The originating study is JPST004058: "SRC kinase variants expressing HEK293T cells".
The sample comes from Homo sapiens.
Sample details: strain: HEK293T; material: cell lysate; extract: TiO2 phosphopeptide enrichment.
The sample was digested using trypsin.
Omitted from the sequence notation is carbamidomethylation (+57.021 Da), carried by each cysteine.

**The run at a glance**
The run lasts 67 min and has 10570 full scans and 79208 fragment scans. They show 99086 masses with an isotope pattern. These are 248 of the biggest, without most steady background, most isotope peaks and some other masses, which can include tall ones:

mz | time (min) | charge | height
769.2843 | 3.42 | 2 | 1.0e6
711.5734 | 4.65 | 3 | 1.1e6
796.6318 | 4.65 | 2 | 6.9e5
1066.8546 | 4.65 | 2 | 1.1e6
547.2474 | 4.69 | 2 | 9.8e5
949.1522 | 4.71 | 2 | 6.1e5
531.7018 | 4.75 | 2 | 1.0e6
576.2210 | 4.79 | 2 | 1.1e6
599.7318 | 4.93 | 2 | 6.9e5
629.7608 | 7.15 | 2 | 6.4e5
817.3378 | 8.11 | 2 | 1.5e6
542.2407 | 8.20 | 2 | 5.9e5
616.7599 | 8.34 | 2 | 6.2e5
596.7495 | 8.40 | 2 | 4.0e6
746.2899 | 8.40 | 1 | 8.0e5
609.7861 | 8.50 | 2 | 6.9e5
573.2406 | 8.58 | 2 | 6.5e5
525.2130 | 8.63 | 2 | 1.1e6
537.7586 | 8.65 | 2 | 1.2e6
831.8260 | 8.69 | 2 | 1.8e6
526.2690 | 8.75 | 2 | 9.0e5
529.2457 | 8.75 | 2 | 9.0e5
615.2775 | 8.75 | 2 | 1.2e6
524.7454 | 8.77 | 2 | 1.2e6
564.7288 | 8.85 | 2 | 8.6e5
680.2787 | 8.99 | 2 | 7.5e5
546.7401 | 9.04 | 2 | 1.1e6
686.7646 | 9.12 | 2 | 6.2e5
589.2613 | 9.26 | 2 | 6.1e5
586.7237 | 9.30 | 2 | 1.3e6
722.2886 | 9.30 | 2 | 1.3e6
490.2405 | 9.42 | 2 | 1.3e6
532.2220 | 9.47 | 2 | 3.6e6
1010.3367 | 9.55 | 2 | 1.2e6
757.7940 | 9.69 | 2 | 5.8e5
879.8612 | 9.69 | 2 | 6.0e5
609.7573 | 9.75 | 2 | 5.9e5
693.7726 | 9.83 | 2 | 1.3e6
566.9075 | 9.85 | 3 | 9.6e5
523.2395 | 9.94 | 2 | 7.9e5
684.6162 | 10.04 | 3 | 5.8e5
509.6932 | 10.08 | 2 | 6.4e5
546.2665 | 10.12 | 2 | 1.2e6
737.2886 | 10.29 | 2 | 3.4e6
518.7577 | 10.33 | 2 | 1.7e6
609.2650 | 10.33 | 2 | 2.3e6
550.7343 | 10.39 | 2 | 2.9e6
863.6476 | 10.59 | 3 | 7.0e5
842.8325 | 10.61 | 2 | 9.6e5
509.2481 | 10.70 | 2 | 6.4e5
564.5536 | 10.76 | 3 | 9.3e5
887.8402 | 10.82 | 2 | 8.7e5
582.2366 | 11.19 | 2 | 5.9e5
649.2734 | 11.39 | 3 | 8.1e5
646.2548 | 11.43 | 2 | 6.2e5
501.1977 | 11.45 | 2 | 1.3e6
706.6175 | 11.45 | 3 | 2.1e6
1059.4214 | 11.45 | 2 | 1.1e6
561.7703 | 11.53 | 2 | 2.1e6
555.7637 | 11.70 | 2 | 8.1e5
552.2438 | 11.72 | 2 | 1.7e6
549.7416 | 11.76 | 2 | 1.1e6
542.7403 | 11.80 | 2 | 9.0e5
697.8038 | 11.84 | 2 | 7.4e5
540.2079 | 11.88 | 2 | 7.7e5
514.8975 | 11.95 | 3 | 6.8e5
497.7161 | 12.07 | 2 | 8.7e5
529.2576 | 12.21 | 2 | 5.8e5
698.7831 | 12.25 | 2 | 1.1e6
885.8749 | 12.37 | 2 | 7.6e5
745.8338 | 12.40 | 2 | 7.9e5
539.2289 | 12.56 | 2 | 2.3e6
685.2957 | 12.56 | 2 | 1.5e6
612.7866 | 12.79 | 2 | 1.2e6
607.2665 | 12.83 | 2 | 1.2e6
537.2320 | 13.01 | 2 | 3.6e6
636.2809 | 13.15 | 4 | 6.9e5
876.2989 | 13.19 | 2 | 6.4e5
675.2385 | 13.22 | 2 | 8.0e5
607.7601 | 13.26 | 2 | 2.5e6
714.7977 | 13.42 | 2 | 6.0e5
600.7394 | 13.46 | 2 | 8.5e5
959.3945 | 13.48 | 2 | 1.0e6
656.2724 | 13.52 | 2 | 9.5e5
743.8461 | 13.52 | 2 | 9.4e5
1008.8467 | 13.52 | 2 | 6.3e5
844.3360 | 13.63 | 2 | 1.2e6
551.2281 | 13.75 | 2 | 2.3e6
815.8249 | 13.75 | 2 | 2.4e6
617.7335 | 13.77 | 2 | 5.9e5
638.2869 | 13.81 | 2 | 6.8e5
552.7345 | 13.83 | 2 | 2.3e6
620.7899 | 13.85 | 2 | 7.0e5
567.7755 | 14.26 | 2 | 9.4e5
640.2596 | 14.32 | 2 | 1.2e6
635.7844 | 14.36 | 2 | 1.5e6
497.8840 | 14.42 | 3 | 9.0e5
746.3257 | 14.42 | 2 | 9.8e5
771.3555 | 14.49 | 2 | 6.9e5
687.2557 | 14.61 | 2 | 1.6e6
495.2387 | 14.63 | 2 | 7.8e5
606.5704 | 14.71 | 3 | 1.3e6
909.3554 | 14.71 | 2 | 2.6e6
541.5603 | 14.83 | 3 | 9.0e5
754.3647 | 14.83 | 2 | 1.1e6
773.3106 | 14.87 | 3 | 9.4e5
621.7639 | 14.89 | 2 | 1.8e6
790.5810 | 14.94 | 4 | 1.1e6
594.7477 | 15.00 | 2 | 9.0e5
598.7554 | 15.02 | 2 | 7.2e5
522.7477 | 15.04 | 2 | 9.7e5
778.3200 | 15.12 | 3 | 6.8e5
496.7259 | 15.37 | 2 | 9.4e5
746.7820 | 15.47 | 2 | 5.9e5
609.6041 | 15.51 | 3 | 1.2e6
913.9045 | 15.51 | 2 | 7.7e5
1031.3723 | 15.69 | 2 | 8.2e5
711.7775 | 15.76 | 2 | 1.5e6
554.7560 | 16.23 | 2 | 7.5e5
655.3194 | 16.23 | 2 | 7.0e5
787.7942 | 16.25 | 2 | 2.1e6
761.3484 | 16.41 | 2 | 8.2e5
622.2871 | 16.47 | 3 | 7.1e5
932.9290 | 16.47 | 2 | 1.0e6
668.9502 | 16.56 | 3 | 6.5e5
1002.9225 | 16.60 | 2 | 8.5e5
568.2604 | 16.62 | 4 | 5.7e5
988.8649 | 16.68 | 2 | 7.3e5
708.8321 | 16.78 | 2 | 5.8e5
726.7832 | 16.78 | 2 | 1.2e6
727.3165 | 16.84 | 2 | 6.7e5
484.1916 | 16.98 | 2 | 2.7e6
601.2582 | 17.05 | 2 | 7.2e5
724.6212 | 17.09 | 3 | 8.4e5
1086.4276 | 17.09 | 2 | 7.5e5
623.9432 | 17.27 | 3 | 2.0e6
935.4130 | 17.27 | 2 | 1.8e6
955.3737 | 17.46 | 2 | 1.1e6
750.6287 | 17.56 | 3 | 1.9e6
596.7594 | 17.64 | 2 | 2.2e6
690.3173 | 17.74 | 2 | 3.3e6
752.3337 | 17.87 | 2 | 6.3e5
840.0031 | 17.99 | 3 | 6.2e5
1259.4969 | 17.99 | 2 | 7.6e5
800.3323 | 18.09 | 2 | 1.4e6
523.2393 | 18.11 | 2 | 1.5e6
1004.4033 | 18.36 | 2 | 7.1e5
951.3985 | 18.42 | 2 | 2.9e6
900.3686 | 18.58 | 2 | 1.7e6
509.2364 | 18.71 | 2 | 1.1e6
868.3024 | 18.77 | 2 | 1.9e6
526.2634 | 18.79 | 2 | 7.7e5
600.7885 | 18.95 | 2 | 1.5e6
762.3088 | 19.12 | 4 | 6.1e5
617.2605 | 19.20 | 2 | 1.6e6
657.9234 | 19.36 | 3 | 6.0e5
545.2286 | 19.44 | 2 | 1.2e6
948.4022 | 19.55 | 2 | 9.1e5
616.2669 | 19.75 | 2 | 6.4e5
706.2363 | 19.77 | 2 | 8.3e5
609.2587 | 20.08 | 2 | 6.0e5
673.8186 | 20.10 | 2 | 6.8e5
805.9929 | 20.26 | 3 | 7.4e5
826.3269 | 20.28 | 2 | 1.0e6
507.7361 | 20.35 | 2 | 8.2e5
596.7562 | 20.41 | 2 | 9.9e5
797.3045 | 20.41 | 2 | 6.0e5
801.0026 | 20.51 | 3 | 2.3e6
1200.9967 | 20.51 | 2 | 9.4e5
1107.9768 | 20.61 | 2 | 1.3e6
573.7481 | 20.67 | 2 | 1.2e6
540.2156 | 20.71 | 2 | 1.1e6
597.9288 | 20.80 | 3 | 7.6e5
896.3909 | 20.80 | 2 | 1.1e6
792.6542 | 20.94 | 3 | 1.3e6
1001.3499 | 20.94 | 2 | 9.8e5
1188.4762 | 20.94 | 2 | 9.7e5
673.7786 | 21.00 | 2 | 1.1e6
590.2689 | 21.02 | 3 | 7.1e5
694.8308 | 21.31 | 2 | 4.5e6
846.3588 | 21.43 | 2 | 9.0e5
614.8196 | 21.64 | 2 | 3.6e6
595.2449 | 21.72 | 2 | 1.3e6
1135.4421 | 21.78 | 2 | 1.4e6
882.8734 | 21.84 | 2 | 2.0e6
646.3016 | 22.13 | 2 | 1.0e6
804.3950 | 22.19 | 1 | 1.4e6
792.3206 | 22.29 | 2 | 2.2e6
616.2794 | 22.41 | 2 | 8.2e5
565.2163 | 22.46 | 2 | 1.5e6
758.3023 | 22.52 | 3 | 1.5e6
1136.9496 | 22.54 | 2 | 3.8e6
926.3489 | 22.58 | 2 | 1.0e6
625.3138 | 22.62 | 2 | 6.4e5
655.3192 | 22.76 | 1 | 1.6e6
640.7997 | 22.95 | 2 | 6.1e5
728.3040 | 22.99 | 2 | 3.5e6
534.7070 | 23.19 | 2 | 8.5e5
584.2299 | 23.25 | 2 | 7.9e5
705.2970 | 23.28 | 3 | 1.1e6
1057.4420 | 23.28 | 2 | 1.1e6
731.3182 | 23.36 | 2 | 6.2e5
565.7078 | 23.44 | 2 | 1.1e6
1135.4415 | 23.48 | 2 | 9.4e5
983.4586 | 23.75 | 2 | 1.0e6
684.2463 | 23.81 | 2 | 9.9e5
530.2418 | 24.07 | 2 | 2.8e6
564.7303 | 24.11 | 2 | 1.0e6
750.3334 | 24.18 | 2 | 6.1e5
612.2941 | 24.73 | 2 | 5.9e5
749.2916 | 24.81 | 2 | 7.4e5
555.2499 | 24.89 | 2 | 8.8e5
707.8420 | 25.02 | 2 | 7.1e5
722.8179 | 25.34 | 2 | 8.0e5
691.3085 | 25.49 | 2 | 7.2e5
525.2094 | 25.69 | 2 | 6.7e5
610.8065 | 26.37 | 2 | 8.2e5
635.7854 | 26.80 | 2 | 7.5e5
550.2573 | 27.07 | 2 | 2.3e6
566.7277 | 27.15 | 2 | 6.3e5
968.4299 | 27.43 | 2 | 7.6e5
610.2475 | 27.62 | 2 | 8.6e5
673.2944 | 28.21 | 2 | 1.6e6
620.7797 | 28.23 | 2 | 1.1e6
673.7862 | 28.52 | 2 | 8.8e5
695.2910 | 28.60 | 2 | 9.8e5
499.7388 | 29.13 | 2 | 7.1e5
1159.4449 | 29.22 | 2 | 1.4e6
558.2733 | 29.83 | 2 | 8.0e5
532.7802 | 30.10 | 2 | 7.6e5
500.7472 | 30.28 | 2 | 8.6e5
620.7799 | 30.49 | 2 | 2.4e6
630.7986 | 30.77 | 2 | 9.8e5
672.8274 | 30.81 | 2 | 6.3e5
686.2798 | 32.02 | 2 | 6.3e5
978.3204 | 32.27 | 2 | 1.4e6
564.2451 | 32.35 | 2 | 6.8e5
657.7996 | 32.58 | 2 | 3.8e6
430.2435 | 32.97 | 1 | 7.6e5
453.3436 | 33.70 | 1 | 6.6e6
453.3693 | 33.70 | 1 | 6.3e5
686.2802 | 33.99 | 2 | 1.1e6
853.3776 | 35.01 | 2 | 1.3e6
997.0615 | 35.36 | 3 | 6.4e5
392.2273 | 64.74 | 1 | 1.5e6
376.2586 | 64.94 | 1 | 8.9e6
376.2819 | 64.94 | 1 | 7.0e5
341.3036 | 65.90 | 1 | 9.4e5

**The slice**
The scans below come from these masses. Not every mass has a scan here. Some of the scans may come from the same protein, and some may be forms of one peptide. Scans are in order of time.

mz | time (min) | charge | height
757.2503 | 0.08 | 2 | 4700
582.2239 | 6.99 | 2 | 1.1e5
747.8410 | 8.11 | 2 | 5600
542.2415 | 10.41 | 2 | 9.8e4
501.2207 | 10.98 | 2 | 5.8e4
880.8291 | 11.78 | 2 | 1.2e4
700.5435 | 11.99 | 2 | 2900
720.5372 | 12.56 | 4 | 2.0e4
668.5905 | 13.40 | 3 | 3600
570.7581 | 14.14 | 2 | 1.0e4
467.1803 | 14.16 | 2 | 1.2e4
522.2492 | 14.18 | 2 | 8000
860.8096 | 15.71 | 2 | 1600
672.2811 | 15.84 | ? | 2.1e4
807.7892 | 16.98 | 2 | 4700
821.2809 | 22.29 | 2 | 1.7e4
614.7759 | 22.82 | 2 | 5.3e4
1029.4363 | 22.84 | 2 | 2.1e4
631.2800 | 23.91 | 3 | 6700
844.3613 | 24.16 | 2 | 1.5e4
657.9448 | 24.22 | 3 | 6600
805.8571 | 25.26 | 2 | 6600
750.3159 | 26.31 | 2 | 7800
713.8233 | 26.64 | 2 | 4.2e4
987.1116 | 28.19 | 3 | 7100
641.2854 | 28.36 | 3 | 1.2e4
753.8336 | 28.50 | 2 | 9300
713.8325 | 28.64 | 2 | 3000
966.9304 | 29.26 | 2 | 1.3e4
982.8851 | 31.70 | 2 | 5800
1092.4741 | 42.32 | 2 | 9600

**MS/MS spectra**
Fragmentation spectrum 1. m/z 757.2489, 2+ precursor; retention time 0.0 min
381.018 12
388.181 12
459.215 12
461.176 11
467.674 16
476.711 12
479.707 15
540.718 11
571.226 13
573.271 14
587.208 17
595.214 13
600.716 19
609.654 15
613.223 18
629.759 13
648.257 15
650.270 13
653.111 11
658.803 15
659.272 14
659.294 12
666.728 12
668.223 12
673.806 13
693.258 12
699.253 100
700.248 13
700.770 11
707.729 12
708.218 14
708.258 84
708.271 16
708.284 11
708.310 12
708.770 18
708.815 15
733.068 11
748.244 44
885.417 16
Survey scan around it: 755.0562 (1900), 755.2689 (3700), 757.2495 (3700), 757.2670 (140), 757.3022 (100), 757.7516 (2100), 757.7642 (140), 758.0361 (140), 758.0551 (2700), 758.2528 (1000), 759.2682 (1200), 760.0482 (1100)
First choice: KSDGACDS(ph)PSS(ph)DK
Assignment confidence: 60%
Other candidates: KSDGACDS(ph)PS(ph)SDK 20%; none of these 20%
Identified fragments, taking the likeliest candidate:
b4 388.181
b5 459.215
y5-18 595.214
y5 613.223
parent-98^2 708.258
parent-18^2 748.244

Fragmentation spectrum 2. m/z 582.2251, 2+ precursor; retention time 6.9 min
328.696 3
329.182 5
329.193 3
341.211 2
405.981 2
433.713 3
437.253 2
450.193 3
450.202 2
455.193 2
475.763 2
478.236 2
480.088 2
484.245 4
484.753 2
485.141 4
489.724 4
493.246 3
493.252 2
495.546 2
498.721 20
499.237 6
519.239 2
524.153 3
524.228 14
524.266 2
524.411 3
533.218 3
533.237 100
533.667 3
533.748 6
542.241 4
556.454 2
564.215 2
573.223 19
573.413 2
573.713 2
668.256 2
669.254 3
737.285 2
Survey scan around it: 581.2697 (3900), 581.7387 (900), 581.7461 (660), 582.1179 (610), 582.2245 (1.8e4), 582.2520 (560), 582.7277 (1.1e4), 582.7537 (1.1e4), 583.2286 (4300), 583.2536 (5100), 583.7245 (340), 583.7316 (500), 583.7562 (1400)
First choice: S(ph)PY(ph)GGGRPGR
Assignment confidence: 90%
Identified fragments:
y3 329.193
y8^2 450.202
a3 480.088
y9^2 498.721
b5-98 524.153
parent-98^2 533.237
parent-18^2 573.223
parent-17^2 573.713
PY(ph)GGGR internal 668.256
b7-98 737.285

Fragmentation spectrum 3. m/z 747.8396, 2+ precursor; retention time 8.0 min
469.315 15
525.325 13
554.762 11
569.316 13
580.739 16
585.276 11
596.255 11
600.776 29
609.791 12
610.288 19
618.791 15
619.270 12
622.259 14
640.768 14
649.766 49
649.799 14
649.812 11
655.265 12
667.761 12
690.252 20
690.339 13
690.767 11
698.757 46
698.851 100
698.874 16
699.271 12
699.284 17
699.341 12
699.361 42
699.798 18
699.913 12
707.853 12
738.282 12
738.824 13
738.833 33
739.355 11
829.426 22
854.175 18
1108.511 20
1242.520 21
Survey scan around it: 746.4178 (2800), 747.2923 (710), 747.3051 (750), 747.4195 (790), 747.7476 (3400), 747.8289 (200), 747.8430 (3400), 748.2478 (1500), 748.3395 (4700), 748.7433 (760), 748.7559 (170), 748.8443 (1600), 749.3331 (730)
First choice: RPSASS(ph)PNNNTAAK
Assignment confidence: 35%
Other candidates: RPSAS(ph)SPNNNTAAK 15%; RPS(ph)ASSPNNNTAAK 5%; none of these 45%
Identified fragments, taking the likeliest candidate:
b11-98^2 554.762
parent-98^2 698.851
parent-18^2 738.833
y8 829.426
b11-98 1108.511

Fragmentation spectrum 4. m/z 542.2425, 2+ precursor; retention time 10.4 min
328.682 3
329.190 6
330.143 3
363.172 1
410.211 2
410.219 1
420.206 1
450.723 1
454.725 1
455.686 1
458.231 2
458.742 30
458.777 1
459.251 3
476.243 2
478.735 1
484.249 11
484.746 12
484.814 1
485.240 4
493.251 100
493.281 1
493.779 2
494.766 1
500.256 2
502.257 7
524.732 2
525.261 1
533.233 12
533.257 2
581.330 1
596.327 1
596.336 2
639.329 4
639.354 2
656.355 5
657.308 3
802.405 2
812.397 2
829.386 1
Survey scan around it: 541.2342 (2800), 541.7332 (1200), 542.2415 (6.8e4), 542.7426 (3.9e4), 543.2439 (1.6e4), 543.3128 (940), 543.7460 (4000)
Compared with scan 2, the neutral mass is about 79.97 Da lighter. Shared peaks include scan 2's y3. Shifted by that mass, divided by the ion's charge: that scan's y8^2 to 410.211, y9^2 to 458.742.
First choice: S(ph)PYGGGRPGR
Assignment confidence: 90%
Identified fragments:
y7^2 328.682
y3 329.190
b3-98 330.143
y8^2 410.211
y9^2 458.742
parent-98^2 493.251
parent-18^2 533.233
y7-17 639.329
y7 656.355
b7-98 657.308

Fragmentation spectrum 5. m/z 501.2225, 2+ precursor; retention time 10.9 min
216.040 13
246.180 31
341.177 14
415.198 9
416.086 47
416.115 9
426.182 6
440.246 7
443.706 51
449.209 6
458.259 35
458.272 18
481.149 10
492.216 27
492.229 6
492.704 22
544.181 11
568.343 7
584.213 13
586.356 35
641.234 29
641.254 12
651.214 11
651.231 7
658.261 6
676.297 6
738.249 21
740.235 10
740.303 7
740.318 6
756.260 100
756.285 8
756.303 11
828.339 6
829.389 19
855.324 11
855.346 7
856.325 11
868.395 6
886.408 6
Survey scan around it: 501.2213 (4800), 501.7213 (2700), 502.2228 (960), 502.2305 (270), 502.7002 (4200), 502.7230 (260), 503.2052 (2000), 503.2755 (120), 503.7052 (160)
First choice: DGY(ph)KPDVK
Assignment confidence: 99%
Identified fragments:
Imm-Y(ph) 216.040
y2 246.180
y6^2 415.198
b3 416.086
y4-18 440.246
y7^2 443.706
y4 458.259
parent-18^2 492.216
parent-17^2 492.704
b4 544.181
y5-18 568.343
Y(ph)KPD internal 584.213
y5 586.356
b5 641.234
b6-18 738.249
b6 756.260
y6 829.389
b7 855.324
b7 iso1 856.325
y7-18 868.395
y7 886.408

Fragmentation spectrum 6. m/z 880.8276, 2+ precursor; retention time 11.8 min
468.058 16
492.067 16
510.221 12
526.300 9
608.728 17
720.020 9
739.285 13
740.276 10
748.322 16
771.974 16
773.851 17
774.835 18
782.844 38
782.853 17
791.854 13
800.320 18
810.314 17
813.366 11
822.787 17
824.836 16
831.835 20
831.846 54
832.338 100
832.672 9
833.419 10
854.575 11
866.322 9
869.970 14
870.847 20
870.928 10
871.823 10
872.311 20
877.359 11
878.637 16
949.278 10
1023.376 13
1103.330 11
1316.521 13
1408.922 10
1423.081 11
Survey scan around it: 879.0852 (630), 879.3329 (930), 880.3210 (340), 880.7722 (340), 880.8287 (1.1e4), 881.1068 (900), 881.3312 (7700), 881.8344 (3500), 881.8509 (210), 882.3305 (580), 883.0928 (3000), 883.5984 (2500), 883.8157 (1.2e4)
First choice: RKGS(ph)DDAPY(ph)S(ph)PTAR
Assignment confidence: 30%
Other candidates: RKGS(ph)DDAPY(ph)SPT(ph)AR 5%; RKGS(ph)DDAPYS(ph)PT(ph)AR 5%; none of these 60%
Identified fragments, taking the likeliest candidate:
b6 739.285
b7 810.314
parent-98^2 831.835
parent-18^2 871.823
parent-17^2 872.311

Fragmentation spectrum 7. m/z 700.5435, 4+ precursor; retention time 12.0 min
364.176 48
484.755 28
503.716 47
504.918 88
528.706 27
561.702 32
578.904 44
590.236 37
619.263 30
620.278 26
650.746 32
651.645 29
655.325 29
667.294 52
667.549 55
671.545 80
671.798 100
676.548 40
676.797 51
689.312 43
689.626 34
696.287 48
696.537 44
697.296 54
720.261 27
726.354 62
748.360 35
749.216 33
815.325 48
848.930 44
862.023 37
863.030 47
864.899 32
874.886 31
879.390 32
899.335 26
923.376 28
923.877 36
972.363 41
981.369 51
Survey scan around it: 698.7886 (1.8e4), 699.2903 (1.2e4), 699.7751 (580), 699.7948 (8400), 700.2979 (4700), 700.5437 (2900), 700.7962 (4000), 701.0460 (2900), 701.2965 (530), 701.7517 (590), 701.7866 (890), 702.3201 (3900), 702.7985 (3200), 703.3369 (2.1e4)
First choice: KSDGACDS(ph)PSSDKENSSQIAQDHQK
Assignment confidence: 70%
Other candidates: KSDGACDSPSSDKENSS(ph)QIAQDHQK 5%; none of these 25%
Identified fragments, taking the likeliest candidate:
y13^3 504.918
b6 619.263
y5 655.325
y18^3 689.312
parent-17^4 696.287
parent-17^4 iso1 696.537
y6 726.354
y13-17^2 748.360
y23^3 862.023
b18-17^2 972.363

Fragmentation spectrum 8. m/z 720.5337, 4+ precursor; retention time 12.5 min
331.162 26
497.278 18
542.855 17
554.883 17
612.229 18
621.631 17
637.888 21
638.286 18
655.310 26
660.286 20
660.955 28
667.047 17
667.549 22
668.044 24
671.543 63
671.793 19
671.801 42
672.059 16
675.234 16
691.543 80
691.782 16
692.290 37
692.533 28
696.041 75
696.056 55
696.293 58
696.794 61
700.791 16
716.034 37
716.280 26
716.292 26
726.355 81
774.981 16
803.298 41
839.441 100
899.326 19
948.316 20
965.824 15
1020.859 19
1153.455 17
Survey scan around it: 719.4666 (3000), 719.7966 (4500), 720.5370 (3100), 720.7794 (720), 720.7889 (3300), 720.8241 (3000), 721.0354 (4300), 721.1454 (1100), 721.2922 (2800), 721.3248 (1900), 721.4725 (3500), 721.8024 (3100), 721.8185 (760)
First choice: KSDGACDS(ph)PSSDKENS(ph)SQIAQDHQK
Assignment confidence: 15%
Other candidates: KSDGACDS(ph)PSSDKENSS(ph)QIAQDHQK 15%; KSDGACDS(ph)PSS(ph)DKENSSQIAQDHQK 10%; KSDGACDS(ph)PS(ph)SDKENSSQIAQDHQK 10%; none of these 50%
Identified fragments, taking the likeliest candidate:
b3 331.162
y5-17 638.286
y5 655.310
y17^3 660.286
parent-98^4 696.041
parent-98^4 iso1 696.293
parent-18^4 716.034
parent-17^4 716.280
y6 726.355
b8-98 803.298
y7 839.441
b17-17^2 948.316
b18^2 1020.859

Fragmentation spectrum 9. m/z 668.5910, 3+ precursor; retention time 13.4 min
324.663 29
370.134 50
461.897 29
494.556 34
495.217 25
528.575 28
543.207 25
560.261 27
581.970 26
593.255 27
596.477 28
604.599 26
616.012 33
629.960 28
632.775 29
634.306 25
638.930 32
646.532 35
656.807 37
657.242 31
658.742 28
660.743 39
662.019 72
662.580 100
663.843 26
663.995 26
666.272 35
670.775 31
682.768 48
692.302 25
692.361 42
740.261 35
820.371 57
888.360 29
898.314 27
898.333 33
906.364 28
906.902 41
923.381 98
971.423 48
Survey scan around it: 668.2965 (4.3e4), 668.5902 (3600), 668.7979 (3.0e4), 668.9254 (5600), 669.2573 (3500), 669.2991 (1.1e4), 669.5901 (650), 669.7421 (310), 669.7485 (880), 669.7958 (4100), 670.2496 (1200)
First choice: AHSGECPY(ph)VCDQCGKR
Assignment confidence: 55%
Other candidates: none of these 45%
Identified fragments:
y5^2 324.663
parent-18^3 662.580
y14^2 898.333
y7-17 906.364
y7 923.381

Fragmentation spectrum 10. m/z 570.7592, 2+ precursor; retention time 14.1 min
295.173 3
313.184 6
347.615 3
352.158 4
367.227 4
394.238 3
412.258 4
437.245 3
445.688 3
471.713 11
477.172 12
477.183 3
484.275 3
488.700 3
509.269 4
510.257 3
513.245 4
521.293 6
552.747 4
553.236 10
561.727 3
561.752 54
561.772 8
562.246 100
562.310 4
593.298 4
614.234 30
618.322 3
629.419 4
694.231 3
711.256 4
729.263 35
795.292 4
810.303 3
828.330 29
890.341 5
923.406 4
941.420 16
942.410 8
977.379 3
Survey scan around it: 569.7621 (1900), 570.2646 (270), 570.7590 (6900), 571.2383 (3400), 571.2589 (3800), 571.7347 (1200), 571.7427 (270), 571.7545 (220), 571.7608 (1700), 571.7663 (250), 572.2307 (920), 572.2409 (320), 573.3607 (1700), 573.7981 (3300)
First choice: QALVDHY(ph)SK
Assignment confidence: 99%
Identified fragments:
b3-18 295.173
b3 313.184
b4-18 394.238
b4 412.258
y3 477.172
b8-18^2 488.700
b5-18 509.269
b5-17 510.257
parent-18^2 561.752
parent-17^2 562.246
y4 614.234
y5-18 711.256
y5 729.263
y6-18 810.303
y6 828.330
b7-17 890.341
y7-18 923.406
y7 941.420
b8-17 977.379

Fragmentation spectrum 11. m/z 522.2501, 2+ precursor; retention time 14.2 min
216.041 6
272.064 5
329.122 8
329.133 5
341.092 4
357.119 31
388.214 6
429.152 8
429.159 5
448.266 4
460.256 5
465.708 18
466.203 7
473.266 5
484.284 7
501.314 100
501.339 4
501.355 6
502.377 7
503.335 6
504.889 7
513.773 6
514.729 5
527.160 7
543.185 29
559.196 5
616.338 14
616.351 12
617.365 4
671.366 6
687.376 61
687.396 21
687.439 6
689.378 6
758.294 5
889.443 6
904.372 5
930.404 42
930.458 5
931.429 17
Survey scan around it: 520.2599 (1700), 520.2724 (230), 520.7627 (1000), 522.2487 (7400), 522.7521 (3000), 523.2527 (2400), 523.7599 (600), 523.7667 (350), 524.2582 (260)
First choice: IY(ph)ADPTKR
Assignment confidence: 99%
Identified fragments:
Imm-Y(ph) 216.041
a2 329.122
b2 357.119
y7^2 465.708
parent-98^2 473.266
y4-17 484.284
y4 501.314
b4 543.185
y5 616.338
y6 687.376
y7 930.404

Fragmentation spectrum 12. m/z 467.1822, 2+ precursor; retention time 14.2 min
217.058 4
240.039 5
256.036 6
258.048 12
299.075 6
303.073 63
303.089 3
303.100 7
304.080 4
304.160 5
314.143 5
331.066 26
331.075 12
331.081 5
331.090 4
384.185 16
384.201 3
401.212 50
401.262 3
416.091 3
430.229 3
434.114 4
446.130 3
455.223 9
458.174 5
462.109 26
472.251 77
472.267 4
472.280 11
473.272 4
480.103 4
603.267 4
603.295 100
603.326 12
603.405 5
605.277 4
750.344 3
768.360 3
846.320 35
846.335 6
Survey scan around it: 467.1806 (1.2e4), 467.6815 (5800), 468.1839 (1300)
First choice: SY(ph)MAPER
Assignment confidence: 99%
Identified fragments:
a2 303.073
y2 304.160
b2 331.066
y3-17 384.185
y3 401.212
a3 434.114
y4-17 455.223
parent-18^2 458.174
b3 462.109
y4 472.251
y5 603.295
y6 846.320

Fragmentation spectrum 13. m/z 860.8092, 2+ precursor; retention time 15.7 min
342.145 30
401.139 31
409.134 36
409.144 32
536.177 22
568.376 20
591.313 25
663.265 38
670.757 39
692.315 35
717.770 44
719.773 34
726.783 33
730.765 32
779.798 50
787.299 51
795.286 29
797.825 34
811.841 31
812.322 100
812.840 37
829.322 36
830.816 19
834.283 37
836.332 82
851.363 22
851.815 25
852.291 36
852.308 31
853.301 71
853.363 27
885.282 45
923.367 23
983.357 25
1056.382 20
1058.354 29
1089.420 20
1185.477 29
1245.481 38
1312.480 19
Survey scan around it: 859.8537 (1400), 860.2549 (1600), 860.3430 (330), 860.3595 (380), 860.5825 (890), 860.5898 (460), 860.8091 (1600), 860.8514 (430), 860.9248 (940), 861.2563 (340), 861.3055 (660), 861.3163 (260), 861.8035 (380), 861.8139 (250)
First choice: GSSHS(ph)PDHPGCLM(ox)EN
Assignment confidence: 50%
Other candidates: GSS(ph)HSPDHPGCLM(ox)EN 5%; none of these 45%
Identified fragments, taking the likeliest candidate:
y3 409.134
b8-98 787.299
y7 836.332
parent-18^2 851.815
parent-17^2 852.291
b8 885.282
y10 1185.477
b12 1312.480

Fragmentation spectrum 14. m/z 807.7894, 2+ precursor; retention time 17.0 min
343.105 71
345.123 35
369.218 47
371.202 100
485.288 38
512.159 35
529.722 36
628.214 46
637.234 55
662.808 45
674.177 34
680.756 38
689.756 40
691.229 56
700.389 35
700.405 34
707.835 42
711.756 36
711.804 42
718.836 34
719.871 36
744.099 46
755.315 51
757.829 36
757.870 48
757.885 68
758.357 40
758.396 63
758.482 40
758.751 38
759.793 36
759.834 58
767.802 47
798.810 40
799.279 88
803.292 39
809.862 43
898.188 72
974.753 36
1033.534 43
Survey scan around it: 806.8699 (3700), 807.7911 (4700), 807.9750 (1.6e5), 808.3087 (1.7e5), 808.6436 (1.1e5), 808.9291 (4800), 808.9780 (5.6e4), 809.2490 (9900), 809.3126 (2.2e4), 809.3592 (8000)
First choice: not identified

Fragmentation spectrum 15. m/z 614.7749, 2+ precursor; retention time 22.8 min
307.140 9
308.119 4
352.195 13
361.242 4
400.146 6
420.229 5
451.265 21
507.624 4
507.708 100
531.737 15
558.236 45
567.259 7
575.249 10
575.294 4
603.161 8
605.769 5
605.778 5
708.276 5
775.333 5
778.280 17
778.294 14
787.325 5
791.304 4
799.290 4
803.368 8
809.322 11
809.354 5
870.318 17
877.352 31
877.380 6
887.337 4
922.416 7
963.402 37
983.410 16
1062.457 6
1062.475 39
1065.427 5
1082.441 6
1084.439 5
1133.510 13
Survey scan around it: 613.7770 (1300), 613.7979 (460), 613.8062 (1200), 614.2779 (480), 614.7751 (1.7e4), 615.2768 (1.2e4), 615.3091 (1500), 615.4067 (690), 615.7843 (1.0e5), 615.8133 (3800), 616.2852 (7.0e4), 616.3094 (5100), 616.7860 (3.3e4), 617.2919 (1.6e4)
First choice: LTHVY(ph)DLCK
Assignment confidence: 99%
Identified fragments:
y2 307.140
b3 352.195
y3 420.229
b4 451.265
y7^2 507.708
y8^2 558.236
parent-18^2 605.769
y5 778.280
b6-18 791.304
b6 809.322
y6 877.352
b7 922.416
b8 1082.441

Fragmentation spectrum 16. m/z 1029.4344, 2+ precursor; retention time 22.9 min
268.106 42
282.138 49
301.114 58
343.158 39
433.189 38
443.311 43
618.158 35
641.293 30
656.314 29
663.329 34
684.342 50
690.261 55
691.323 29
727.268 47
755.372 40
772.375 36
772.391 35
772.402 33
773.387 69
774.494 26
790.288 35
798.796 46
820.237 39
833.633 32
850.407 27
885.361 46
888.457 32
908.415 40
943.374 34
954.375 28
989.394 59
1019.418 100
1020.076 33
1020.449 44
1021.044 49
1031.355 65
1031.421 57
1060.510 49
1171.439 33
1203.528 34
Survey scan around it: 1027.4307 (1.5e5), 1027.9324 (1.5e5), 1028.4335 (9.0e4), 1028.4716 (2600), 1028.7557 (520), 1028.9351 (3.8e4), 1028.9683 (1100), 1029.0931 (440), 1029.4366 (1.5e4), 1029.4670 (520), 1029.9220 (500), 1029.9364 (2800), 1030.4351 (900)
First choice: no confident match

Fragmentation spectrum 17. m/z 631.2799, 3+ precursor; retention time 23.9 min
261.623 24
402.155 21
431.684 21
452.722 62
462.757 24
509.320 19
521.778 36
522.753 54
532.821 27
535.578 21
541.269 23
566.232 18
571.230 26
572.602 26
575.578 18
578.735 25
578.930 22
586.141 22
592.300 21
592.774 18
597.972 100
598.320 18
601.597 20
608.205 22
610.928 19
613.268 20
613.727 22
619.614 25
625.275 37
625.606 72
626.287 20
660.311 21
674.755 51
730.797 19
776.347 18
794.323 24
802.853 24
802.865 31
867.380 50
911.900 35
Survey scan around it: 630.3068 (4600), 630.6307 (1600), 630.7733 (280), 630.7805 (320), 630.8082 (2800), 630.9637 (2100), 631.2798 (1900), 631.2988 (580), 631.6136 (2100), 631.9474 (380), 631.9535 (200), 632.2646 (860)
First choice: ASENGHY(ph)ELEHLSTPK
Assignment confidence: 90%
Identified fragments:
b4 402.155
y8^2 462.757
parent-18^3 625.275
parent-17^3 625.606
b12^2 730.797
y13^2 802.853
y14^2 867.380

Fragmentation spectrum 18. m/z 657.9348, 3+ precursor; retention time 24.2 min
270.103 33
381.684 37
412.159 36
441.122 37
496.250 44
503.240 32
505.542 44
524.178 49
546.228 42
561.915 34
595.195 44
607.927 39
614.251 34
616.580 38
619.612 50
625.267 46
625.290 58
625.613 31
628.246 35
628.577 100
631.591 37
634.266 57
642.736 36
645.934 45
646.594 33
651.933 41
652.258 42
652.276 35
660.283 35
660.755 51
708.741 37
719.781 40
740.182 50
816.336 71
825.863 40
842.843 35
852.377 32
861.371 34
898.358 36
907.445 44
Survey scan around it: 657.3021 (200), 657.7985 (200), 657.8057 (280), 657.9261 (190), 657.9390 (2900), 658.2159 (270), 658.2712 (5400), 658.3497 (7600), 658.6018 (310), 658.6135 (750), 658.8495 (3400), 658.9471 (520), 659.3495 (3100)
First choice: ASENGHY(ph)ELEHLST(ph)PK
Assignment confidence: 35%
Other candidates: ASENGHY(ph)ELEHLS(ph)TPK 15%; none of these 50%
Identified fragments, taking the likeliest candidate:
b3-18 270.103
y6^2 381.684
parent-98^3 625.267
y5 625.290
parent-18^3 651.933
parent-17^3 652.258
y13^2 842.843
y14-18^2 898.358

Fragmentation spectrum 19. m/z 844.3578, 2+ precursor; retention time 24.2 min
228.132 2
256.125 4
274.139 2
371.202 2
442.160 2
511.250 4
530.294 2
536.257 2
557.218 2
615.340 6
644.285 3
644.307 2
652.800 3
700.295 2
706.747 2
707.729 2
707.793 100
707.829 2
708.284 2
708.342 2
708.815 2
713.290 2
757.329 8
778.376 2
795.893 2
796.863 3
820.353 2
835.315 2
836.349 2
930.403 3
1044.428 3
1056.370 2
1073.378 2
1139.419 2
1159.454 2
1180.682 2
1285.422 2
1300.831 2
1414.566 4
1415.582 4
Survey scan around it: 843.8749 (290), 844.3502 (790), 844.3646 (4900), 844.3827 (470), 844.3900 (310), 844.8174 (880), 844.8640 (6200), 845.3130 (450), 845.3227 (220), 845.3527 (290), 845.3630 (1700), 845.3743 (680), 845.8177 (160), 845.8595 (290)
First choice: SSVPASDDAY(ph)PEIEK
Assignment confidence: 90%
Identified fragments:
b3-18 256.125
b3 274.139
b6-18 511.250
PASDDA internal 557.218
y5 615.340
b7 644.285
y12^2 707.793
y13^2 757.329
y8 1044.428
b10 1073.378
y9 1159.454
y12 1414.566

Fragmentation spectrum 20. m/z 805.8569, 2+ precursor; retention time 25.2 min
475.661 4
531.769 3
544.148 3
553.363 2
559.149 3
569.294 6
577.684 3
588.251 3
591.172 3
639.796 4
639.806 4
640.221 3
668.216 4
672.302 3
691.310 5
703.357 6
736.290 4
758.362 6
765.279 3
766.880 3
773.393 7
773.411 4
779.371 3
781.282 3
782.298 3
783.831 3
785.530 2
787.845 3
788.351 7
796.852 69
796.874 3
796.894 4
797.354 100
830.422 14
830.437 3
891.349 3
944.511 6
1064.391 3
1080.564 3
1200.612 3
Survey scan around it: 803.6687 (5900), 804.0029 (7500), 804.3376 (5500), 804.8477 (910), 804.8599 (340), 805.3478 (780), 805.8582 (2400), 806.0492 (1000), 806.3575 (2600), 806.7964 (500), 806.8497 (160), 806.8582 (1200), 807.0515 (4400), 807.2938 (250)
First choice: ETY(ph)GHLGALGCAGPK
Assignment confidence: 20%
Other candidates: ET(ph)YGHLGALGCAGPK 10%; none of these 70%
Identified fragments, taking the likeliest candidate:
y12^2 569.294
b5 668.216
y8 773.393
b6 781.282
parent-18^2 796.852
parent-17^2 797.354
y9 830.422
b8-18 891.349
y11 1080.564

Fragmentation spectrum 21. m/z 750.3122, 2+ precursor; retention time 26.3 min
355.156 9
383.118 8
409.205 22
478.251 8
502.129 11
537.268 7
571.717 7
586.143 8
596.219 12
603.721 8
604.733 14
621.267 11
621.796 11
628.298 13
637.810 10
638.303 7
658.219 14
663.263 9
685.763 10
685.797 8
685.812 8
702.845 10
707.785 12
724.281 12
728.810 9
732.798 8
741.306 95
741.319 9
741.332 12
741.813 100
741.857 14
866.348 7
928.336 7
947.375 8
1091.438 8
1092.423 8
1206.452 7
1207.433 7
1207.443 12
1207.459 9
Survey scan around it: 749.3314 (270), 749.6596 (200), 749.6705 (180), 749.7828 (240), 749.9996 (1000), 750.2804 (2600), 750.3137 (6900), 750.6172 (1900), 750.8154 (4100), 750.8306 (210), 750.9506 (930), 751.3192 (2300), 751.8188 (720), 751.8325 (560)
First choice: EEY(ph)RGFTQDFK
Assignment confidence: 99%
Identified fragments:
y3 409.205
b3 502.129
y4 537.268
b9^2 603.721
y9^2 621.267
y5 638.303
b4 658.219
y10^2 685.797
parent-18^2 741.306
parent-17^2 741.813
b8 1091.438
b9 1206.452
b9 iso1 1207.459

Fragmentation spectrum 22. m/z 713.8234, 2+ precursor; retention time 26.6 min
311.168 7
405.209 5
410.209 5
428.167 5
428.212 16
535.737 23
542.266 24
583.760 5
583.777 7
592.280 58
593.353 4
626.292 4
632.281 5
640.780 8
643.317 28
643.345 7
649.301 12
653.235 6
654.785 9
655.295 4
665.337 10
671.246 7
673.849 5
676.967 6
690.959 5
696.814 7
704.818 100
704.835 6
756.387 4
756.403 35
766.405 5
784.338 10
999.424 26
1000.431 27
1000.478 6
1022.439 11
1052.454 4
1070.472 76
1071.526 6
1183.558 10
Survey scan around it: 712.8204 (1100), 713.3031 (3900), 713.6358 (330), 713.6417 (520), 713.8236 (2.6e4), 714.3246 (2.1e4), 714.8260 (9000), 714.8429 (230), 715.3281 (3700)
First choice: ENIAY(ph)LTHTER
Assignment confidence: 99%
Identified fragments:
y3 405.209
b4-18 410.209
b4 428.212
y8^2 535.737
y4 542.266
y9-17^2 583.760
y9^2 592.280
y5-17 626.292
y10-17^2 640.780
y5 643.317
y10^2 649.301
b5-18 653.235
b5 671.246
parent-18^2 704.818
y6 756.403
b6 784.338
y7 999.424
y7 iso1 1000.431
b8 1022.439
y8-18 1052.454
y8 1070.472
y9 1183.558

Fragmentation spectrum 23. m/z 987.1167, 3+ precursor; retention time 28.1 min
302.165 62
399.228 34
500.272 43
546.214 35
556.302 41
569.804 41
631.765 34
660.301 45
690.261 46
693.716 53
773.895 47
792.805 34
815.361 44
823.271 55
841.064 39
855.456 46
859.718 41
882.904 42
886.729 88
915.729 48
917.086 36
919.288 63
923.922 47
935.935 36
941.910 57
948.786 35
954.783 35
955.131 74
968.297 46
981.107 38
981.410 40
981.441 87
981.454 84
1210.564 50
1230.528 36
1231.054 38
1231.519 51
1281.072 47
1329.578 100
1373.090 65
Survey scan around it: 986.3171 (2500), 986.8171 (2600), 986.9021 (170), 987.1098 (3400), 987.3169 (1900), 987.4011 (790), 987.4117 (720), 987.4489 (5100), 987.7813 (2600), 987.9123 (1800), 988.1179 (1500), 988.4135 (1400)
First choice: TLSPTPASATAPTSQGIPTSDEES(ph)T(ph)PKK
Assignment confidence: 10%
Other candidates: TLSPTPASATAPTSQGIPTS(ph)DEEST(ph)PKK 10%; TLSPTPASATAPTSQGIPTS(ph)DEES(ph)TPKK 5%; TLSPTPASATAPTSQGIPT(ph)SDEEST(ph)PKK 5%; none of these 70%
Identified fragments, taking the likeliest candidate:
b3 302.165
b4 399.228
b5 500.272
y25^3 886.729
y26^3 915.729
parent-18^3 981.107
y17^2 981.410
parent-17^3 981.441
y23^2 1230.528
y24^2 1281.072
y25^2 1329.578
y26^2 1373.090

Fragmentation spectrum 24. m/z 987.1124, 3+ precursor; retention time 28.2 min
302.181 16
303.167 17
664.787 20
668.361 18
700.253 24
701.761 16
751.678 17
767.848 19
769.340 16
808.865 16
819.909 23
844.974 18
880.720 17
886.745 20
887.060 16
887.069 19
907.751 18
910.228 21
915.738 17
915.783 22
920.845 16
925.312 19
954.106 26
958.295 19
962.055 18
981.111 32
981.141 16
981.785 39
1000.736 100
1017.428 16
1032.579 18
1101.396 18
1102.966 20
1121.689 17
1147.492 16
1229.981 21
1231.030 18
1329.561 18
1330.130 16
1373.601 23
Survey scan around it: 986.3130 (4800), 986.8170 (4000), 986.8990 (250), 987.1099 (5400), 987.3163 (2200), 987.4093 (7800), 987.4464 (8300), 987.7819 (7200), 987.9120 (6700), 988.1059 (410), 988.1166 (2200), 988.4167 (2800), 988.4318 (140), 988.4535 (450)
First choice: unknown

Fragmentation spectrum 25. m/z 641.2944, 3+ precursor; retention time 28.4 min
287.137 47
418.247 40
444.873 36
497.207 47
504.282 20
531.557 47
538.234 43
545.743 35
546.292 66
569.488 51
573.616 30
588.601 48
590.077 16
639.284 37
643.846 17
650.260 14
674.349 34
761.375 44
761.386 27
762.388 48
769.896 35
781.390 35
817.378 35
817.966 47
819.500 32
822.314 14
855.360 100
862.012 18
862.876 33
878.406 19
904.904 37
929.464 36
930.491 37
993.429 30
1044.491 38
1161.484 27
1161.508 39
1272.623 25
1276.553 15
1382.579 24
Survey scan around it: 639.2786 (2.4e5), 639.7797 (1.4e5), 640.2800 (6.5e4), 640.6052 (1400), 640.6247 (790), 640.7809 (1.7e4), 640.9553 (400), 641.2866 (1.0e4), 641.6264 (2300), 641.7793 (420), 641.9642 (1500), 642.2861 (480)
First choice: IVY(ph)GHLDDPASQEIER
Assignment confidence: 99%
Identified fragments:
y2-17 287.137
b8^2 497.207
b9^2 545.743
y4 546.292
b5 650.260
y5 674.349
y6 761.375
y14^2 855.360
y15^2 904.904
y8 929.464
y9 1044.491
b10 1161.508
y11 1272.623

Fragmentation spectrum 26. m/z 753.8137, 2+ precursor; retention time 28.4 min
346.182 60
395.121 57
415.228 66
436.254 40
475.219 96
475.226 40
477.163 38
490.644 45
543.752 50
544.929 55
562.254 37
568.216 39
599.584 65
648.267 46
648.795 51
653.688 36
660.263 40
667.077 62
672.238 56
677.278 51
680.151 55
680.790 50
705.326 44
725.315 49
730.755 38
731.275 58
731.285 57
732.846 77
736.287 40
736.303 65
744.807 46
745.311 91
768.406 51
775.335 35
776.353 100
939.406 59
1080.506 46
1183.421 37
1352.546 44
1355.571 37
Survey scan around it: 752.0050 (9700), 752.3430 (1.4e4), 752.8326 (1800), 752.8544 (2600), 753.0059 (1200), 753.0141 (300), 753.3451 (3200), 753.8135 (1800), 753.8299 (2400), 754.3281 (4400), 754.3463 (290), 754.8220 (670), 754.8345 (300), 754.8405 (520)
First choice: GPGLY(ph)YVDSEGNR
Assignment confidence: 99%
Identified fragments:
y3 346.182
y4 475.226
y5 562.254
b5 568.216
y10^2 648.267
y6-17 660.263
y6 677.278
y12^2 725.315
b6 731.285
parent-18^2 744.807
parent-17^2 745.311
y7 776.353
y8 939.406
y11 1352.546

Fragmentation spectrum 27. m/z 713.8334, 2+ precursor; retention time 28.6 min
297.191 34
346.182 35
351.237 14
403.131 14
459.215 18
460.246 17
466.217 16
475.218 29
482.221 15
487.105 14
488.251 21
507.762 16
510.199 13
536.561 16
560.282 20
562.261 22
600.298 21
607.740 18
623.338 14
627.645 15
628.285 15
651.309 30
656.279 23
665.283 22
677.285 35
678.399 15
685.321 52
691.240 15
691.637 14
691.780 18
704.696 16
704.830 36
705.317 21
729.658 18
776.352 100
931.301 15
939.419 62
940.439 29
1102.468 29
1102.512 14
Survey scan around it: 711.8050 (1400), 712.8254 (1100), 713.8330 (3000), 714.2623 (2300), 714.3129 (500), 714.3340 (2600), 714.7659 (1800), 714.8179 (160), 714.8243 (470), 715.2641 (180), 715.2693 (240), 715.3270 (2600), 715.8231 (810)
Compared with scan 26, this peptide measures about 79.96 Da lighter. Shared peaks include that scan's y3, y4, y5, y6, y7 and y8. Shifted by that mass, divided by the ion's charge: that scan's b5 to 488.251, b6 to 651.309, y12^2 to 685.321.
First choice: GPGLYYVDSEGNR
Assignment confidence: 99%
Identified fragments:
y3 346.182
y4 475.218
b5 488.251
y5 562.261
y11-17^2 628.285
b6 651.309
y6 677.285
y12^2 685.321
parent-18^2 704.830
parent-17^2 705.317
y7 776.352
y8 939.419
y9 1102.468

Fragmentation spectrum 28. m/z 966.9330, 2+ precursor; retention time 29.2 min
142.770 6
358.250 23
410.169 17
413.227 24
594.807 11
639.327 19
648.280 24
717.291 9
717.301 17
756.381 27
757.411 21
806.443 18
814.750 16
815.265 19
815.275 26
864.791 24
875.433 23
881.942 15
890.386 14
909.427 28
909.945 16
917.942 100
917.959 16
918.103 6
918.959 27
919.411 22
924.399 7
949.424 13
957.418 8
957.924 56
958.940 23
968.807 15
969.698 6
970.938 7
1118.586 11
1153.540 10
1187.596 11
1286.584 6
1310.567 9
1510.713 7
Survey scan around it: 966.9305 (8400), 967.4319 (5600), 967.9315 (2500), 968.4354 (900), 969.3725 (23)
First choice: GPS(ph)TPKS(ph)PGASNFSTLPK
Assignment confidence: 55%
Other candidates: GPST(ph)PKS(ph)PGASNFSTLPK 30%
Identified fragments, taking the likeliest candidate:
b6 648.280
b7-98 717.301
y15-98^2 757.411
y7 806.443
b7 815.275
parent-98^2 917.942
parent-18^2 957.924
y11 1118.586

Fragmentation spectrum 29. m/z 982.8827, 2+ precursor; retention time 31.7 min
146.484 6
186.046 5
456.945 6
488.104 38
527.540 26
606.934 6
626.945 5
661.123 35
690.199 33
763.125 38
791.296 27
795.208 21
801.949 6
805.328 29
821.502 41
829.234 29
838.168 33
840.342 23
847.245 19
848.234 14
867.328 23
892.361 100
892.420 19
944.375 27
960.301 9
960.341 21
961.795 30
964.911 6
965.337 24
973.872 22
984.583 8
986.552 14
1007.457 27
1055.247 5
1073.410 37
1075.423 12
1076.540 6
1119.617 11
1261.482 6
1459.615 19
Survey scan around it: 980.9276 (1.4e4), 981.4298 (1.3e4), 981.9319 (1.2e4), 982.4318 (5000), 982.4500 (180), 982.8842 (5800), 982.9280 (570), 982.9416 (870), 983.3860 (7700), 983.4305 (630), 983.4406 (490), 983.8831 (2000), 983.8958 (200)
First choice: DY(ph)EETELISTTANY(ph)R
Assignment confidence: 85%
Other candidates: none of these 15%
Identified fragments:
b3 488.104
y6 805.328
b6-18 829.234
b6 847.245
y7 892.361
b7 960.341
parent-18^2 973.872
b8 1073.410
b10 1261.482

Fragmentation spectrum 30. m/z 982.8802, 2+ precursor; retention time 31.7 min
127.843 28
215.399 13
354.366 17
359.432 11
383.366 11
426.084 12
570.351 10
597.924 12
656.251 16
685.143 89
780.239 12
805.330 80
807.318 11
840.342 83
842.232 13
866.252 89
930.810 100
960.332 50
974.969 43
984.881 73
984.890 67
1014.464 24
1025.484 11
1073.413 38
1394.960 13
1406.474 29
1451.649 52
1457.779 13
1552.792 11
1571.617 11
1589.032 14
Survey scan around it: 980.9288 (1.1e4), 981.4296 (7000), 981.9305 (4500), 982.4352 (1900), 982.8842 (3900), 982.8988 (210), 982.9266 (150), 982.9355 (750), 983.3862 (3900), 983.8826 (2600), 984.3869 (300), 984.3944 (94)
First choice: DY(ph)EETELISTTANY(ph)R
Assignment confidence: 30%
Other candidates: DYEET(ph)ELISTTANY(ph)R 10%; DYEETELIS(ph)TTANY(ph)R 5%; none of these 55%
Identified fragments, taking the likeliest candidate:
y6 805.330
b7 960.332
b8 1073.413

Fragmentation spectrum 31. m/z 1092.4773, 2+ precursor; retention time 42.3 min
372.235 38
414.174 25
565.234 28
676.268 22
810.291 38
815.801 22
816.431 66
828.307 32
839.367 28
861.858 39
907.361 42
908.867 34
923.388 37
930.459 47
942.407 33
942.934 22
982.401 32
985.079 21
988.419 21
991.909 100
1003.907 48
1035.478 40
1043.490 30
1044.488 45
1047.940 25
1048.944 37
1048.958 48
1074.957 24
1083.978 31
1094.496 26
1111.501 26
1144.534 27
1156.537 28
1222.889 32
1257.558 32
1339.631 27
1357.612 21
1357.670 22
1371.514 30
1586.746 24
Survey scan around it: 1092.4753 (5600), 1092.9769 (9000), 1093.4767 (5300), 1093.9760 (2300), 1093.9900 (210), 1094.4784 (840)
First choice: TDKSSAS(ph)APDVDDPEAFPALA
Assignment confidence: 35%
Other candidates: TDKSS(ph)ASAPDVDDPEAFPALA 30%; TDKS(ph)SASAPDVDDPEAFPALA 25%; none of these 10%
Identified fragments, taking the likeliest candidate:
b13-18^2 676.268
b8-18 810.291
b8 828.307
b17^2 907.361
y9 930.459
b10-98 942.407
b19-18^2 982.401
parent-98^2 1043.490
b20^2 1047.940
parent-17^2 1083.978
y11 1144.534

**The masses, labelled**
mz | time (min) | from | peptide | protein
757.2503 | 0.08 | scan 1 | KSDGACDS(ph)PSS(ph)DK (uncertain) | BAZ1B, if the peptide is right
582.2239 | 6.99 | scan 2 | S(ph)PY(ph)GGGRPGR | RPS9
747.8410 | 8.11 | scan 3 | RPSASS(ph)PNNNTAAK (only a guess) | PHF2, if the peptide is right
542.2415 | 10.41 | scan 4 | S(ph)PYGGGRPGR | RPS9
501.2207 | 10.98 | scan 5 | DGY(ph)KPDVK | SART1
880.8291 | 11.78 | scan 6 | RKGS(ph)DDAPY(ph)S(ph)PTAR (only a guess) | PHF2, if the peptide is right
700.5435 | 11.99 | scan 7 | KSDGACDS(ph)PSSDKENSSQIAQDHQK (uncertain) | BAZ1B, if the peptide is right
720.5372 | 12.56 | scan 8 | KSDGACDS(ph)PSSDKENS(ph)SQIAQDHQK (only a guess) | BAZ1B, if the peptide is right
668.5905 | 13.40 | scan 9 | AHSGECPY(ph)VCDQCGKR (uncertain) | ZNF689, if the peptide is right
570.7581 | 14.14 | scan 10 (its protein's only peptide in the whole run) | QALVDHY(ph)SK | TUBGCP6 (rests on one peptide)
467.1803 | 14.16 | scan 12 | SY(ph)MAPER | MAP2K2
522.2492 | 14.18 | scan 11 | IY(ph)ADPTKR | GTF3C5
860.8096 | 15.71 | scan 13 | GSSHS(ph)PDHPGCLM(ox)EN (uncertain) | SNUPN, if the peptide is right
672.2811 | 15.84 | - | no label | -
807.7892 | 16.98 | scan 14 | no label | -
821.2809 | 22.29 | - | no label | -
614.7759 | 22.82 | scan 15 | LTHVY(ph)DLCK | POLR2A
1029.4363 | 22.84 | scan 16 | no label | -
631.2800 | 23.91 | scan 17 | ASENGHY(ph)ELEHLSTPK | SNUPN
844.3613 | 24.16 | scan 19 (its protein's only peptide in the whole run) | SSVPASDDAY(ph)PEIEK | PTTG1 (or a close relative) (rests on one peptide)
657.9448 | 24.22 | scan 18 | ASENGHY(ph)ELEHLST(ph)PK (only a guess) | SNUPN, if the peptide is right
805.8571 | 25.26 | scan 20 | ETY(ph)GHLGALGCAGPK (only a guess) | ZNF689, if the peptide is right
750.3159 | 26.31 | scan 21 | EEY(ph)RGFTQDFK | SART1
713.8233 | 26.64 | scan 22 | ENIAY(ph)LTHTER | TFIP11
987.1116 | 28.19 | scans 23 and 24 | TLSPTPASATAPTSQGIPTSDEES(ph)T(ph)PKK (only a guess) | INCENP, if the peptide is right
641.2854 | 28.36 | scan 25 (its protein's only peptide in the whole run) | IVY(ph)GHLDDPASQEIER | ACO2 (rests on one peptide)
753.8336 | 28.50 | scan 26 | GPGLY(ph)YVDSEGNR | PSMB5
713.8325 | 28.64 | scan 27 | GPGLYYVDSEGNR | PSMB5
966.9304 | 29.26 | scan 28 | GPS(ph)TPKS(ph)PGASNFSTLPK (site uncertain) | USP15
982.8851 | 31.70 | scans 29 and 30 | DY(ph)EETELISTTANY(ph)R | IK
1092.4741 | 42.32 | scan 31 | TDKSSAS(ph)APDVDDPEAFPALA (site uncertain) | SERBP1

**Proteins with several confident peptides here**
- Scans 5 and 21: 2 peptides of U4/U6.U5 tri-snRNP-associated protein 1 (SART1, O43290). These scans cover residues 689-699 and 702-709 of its 800 residues.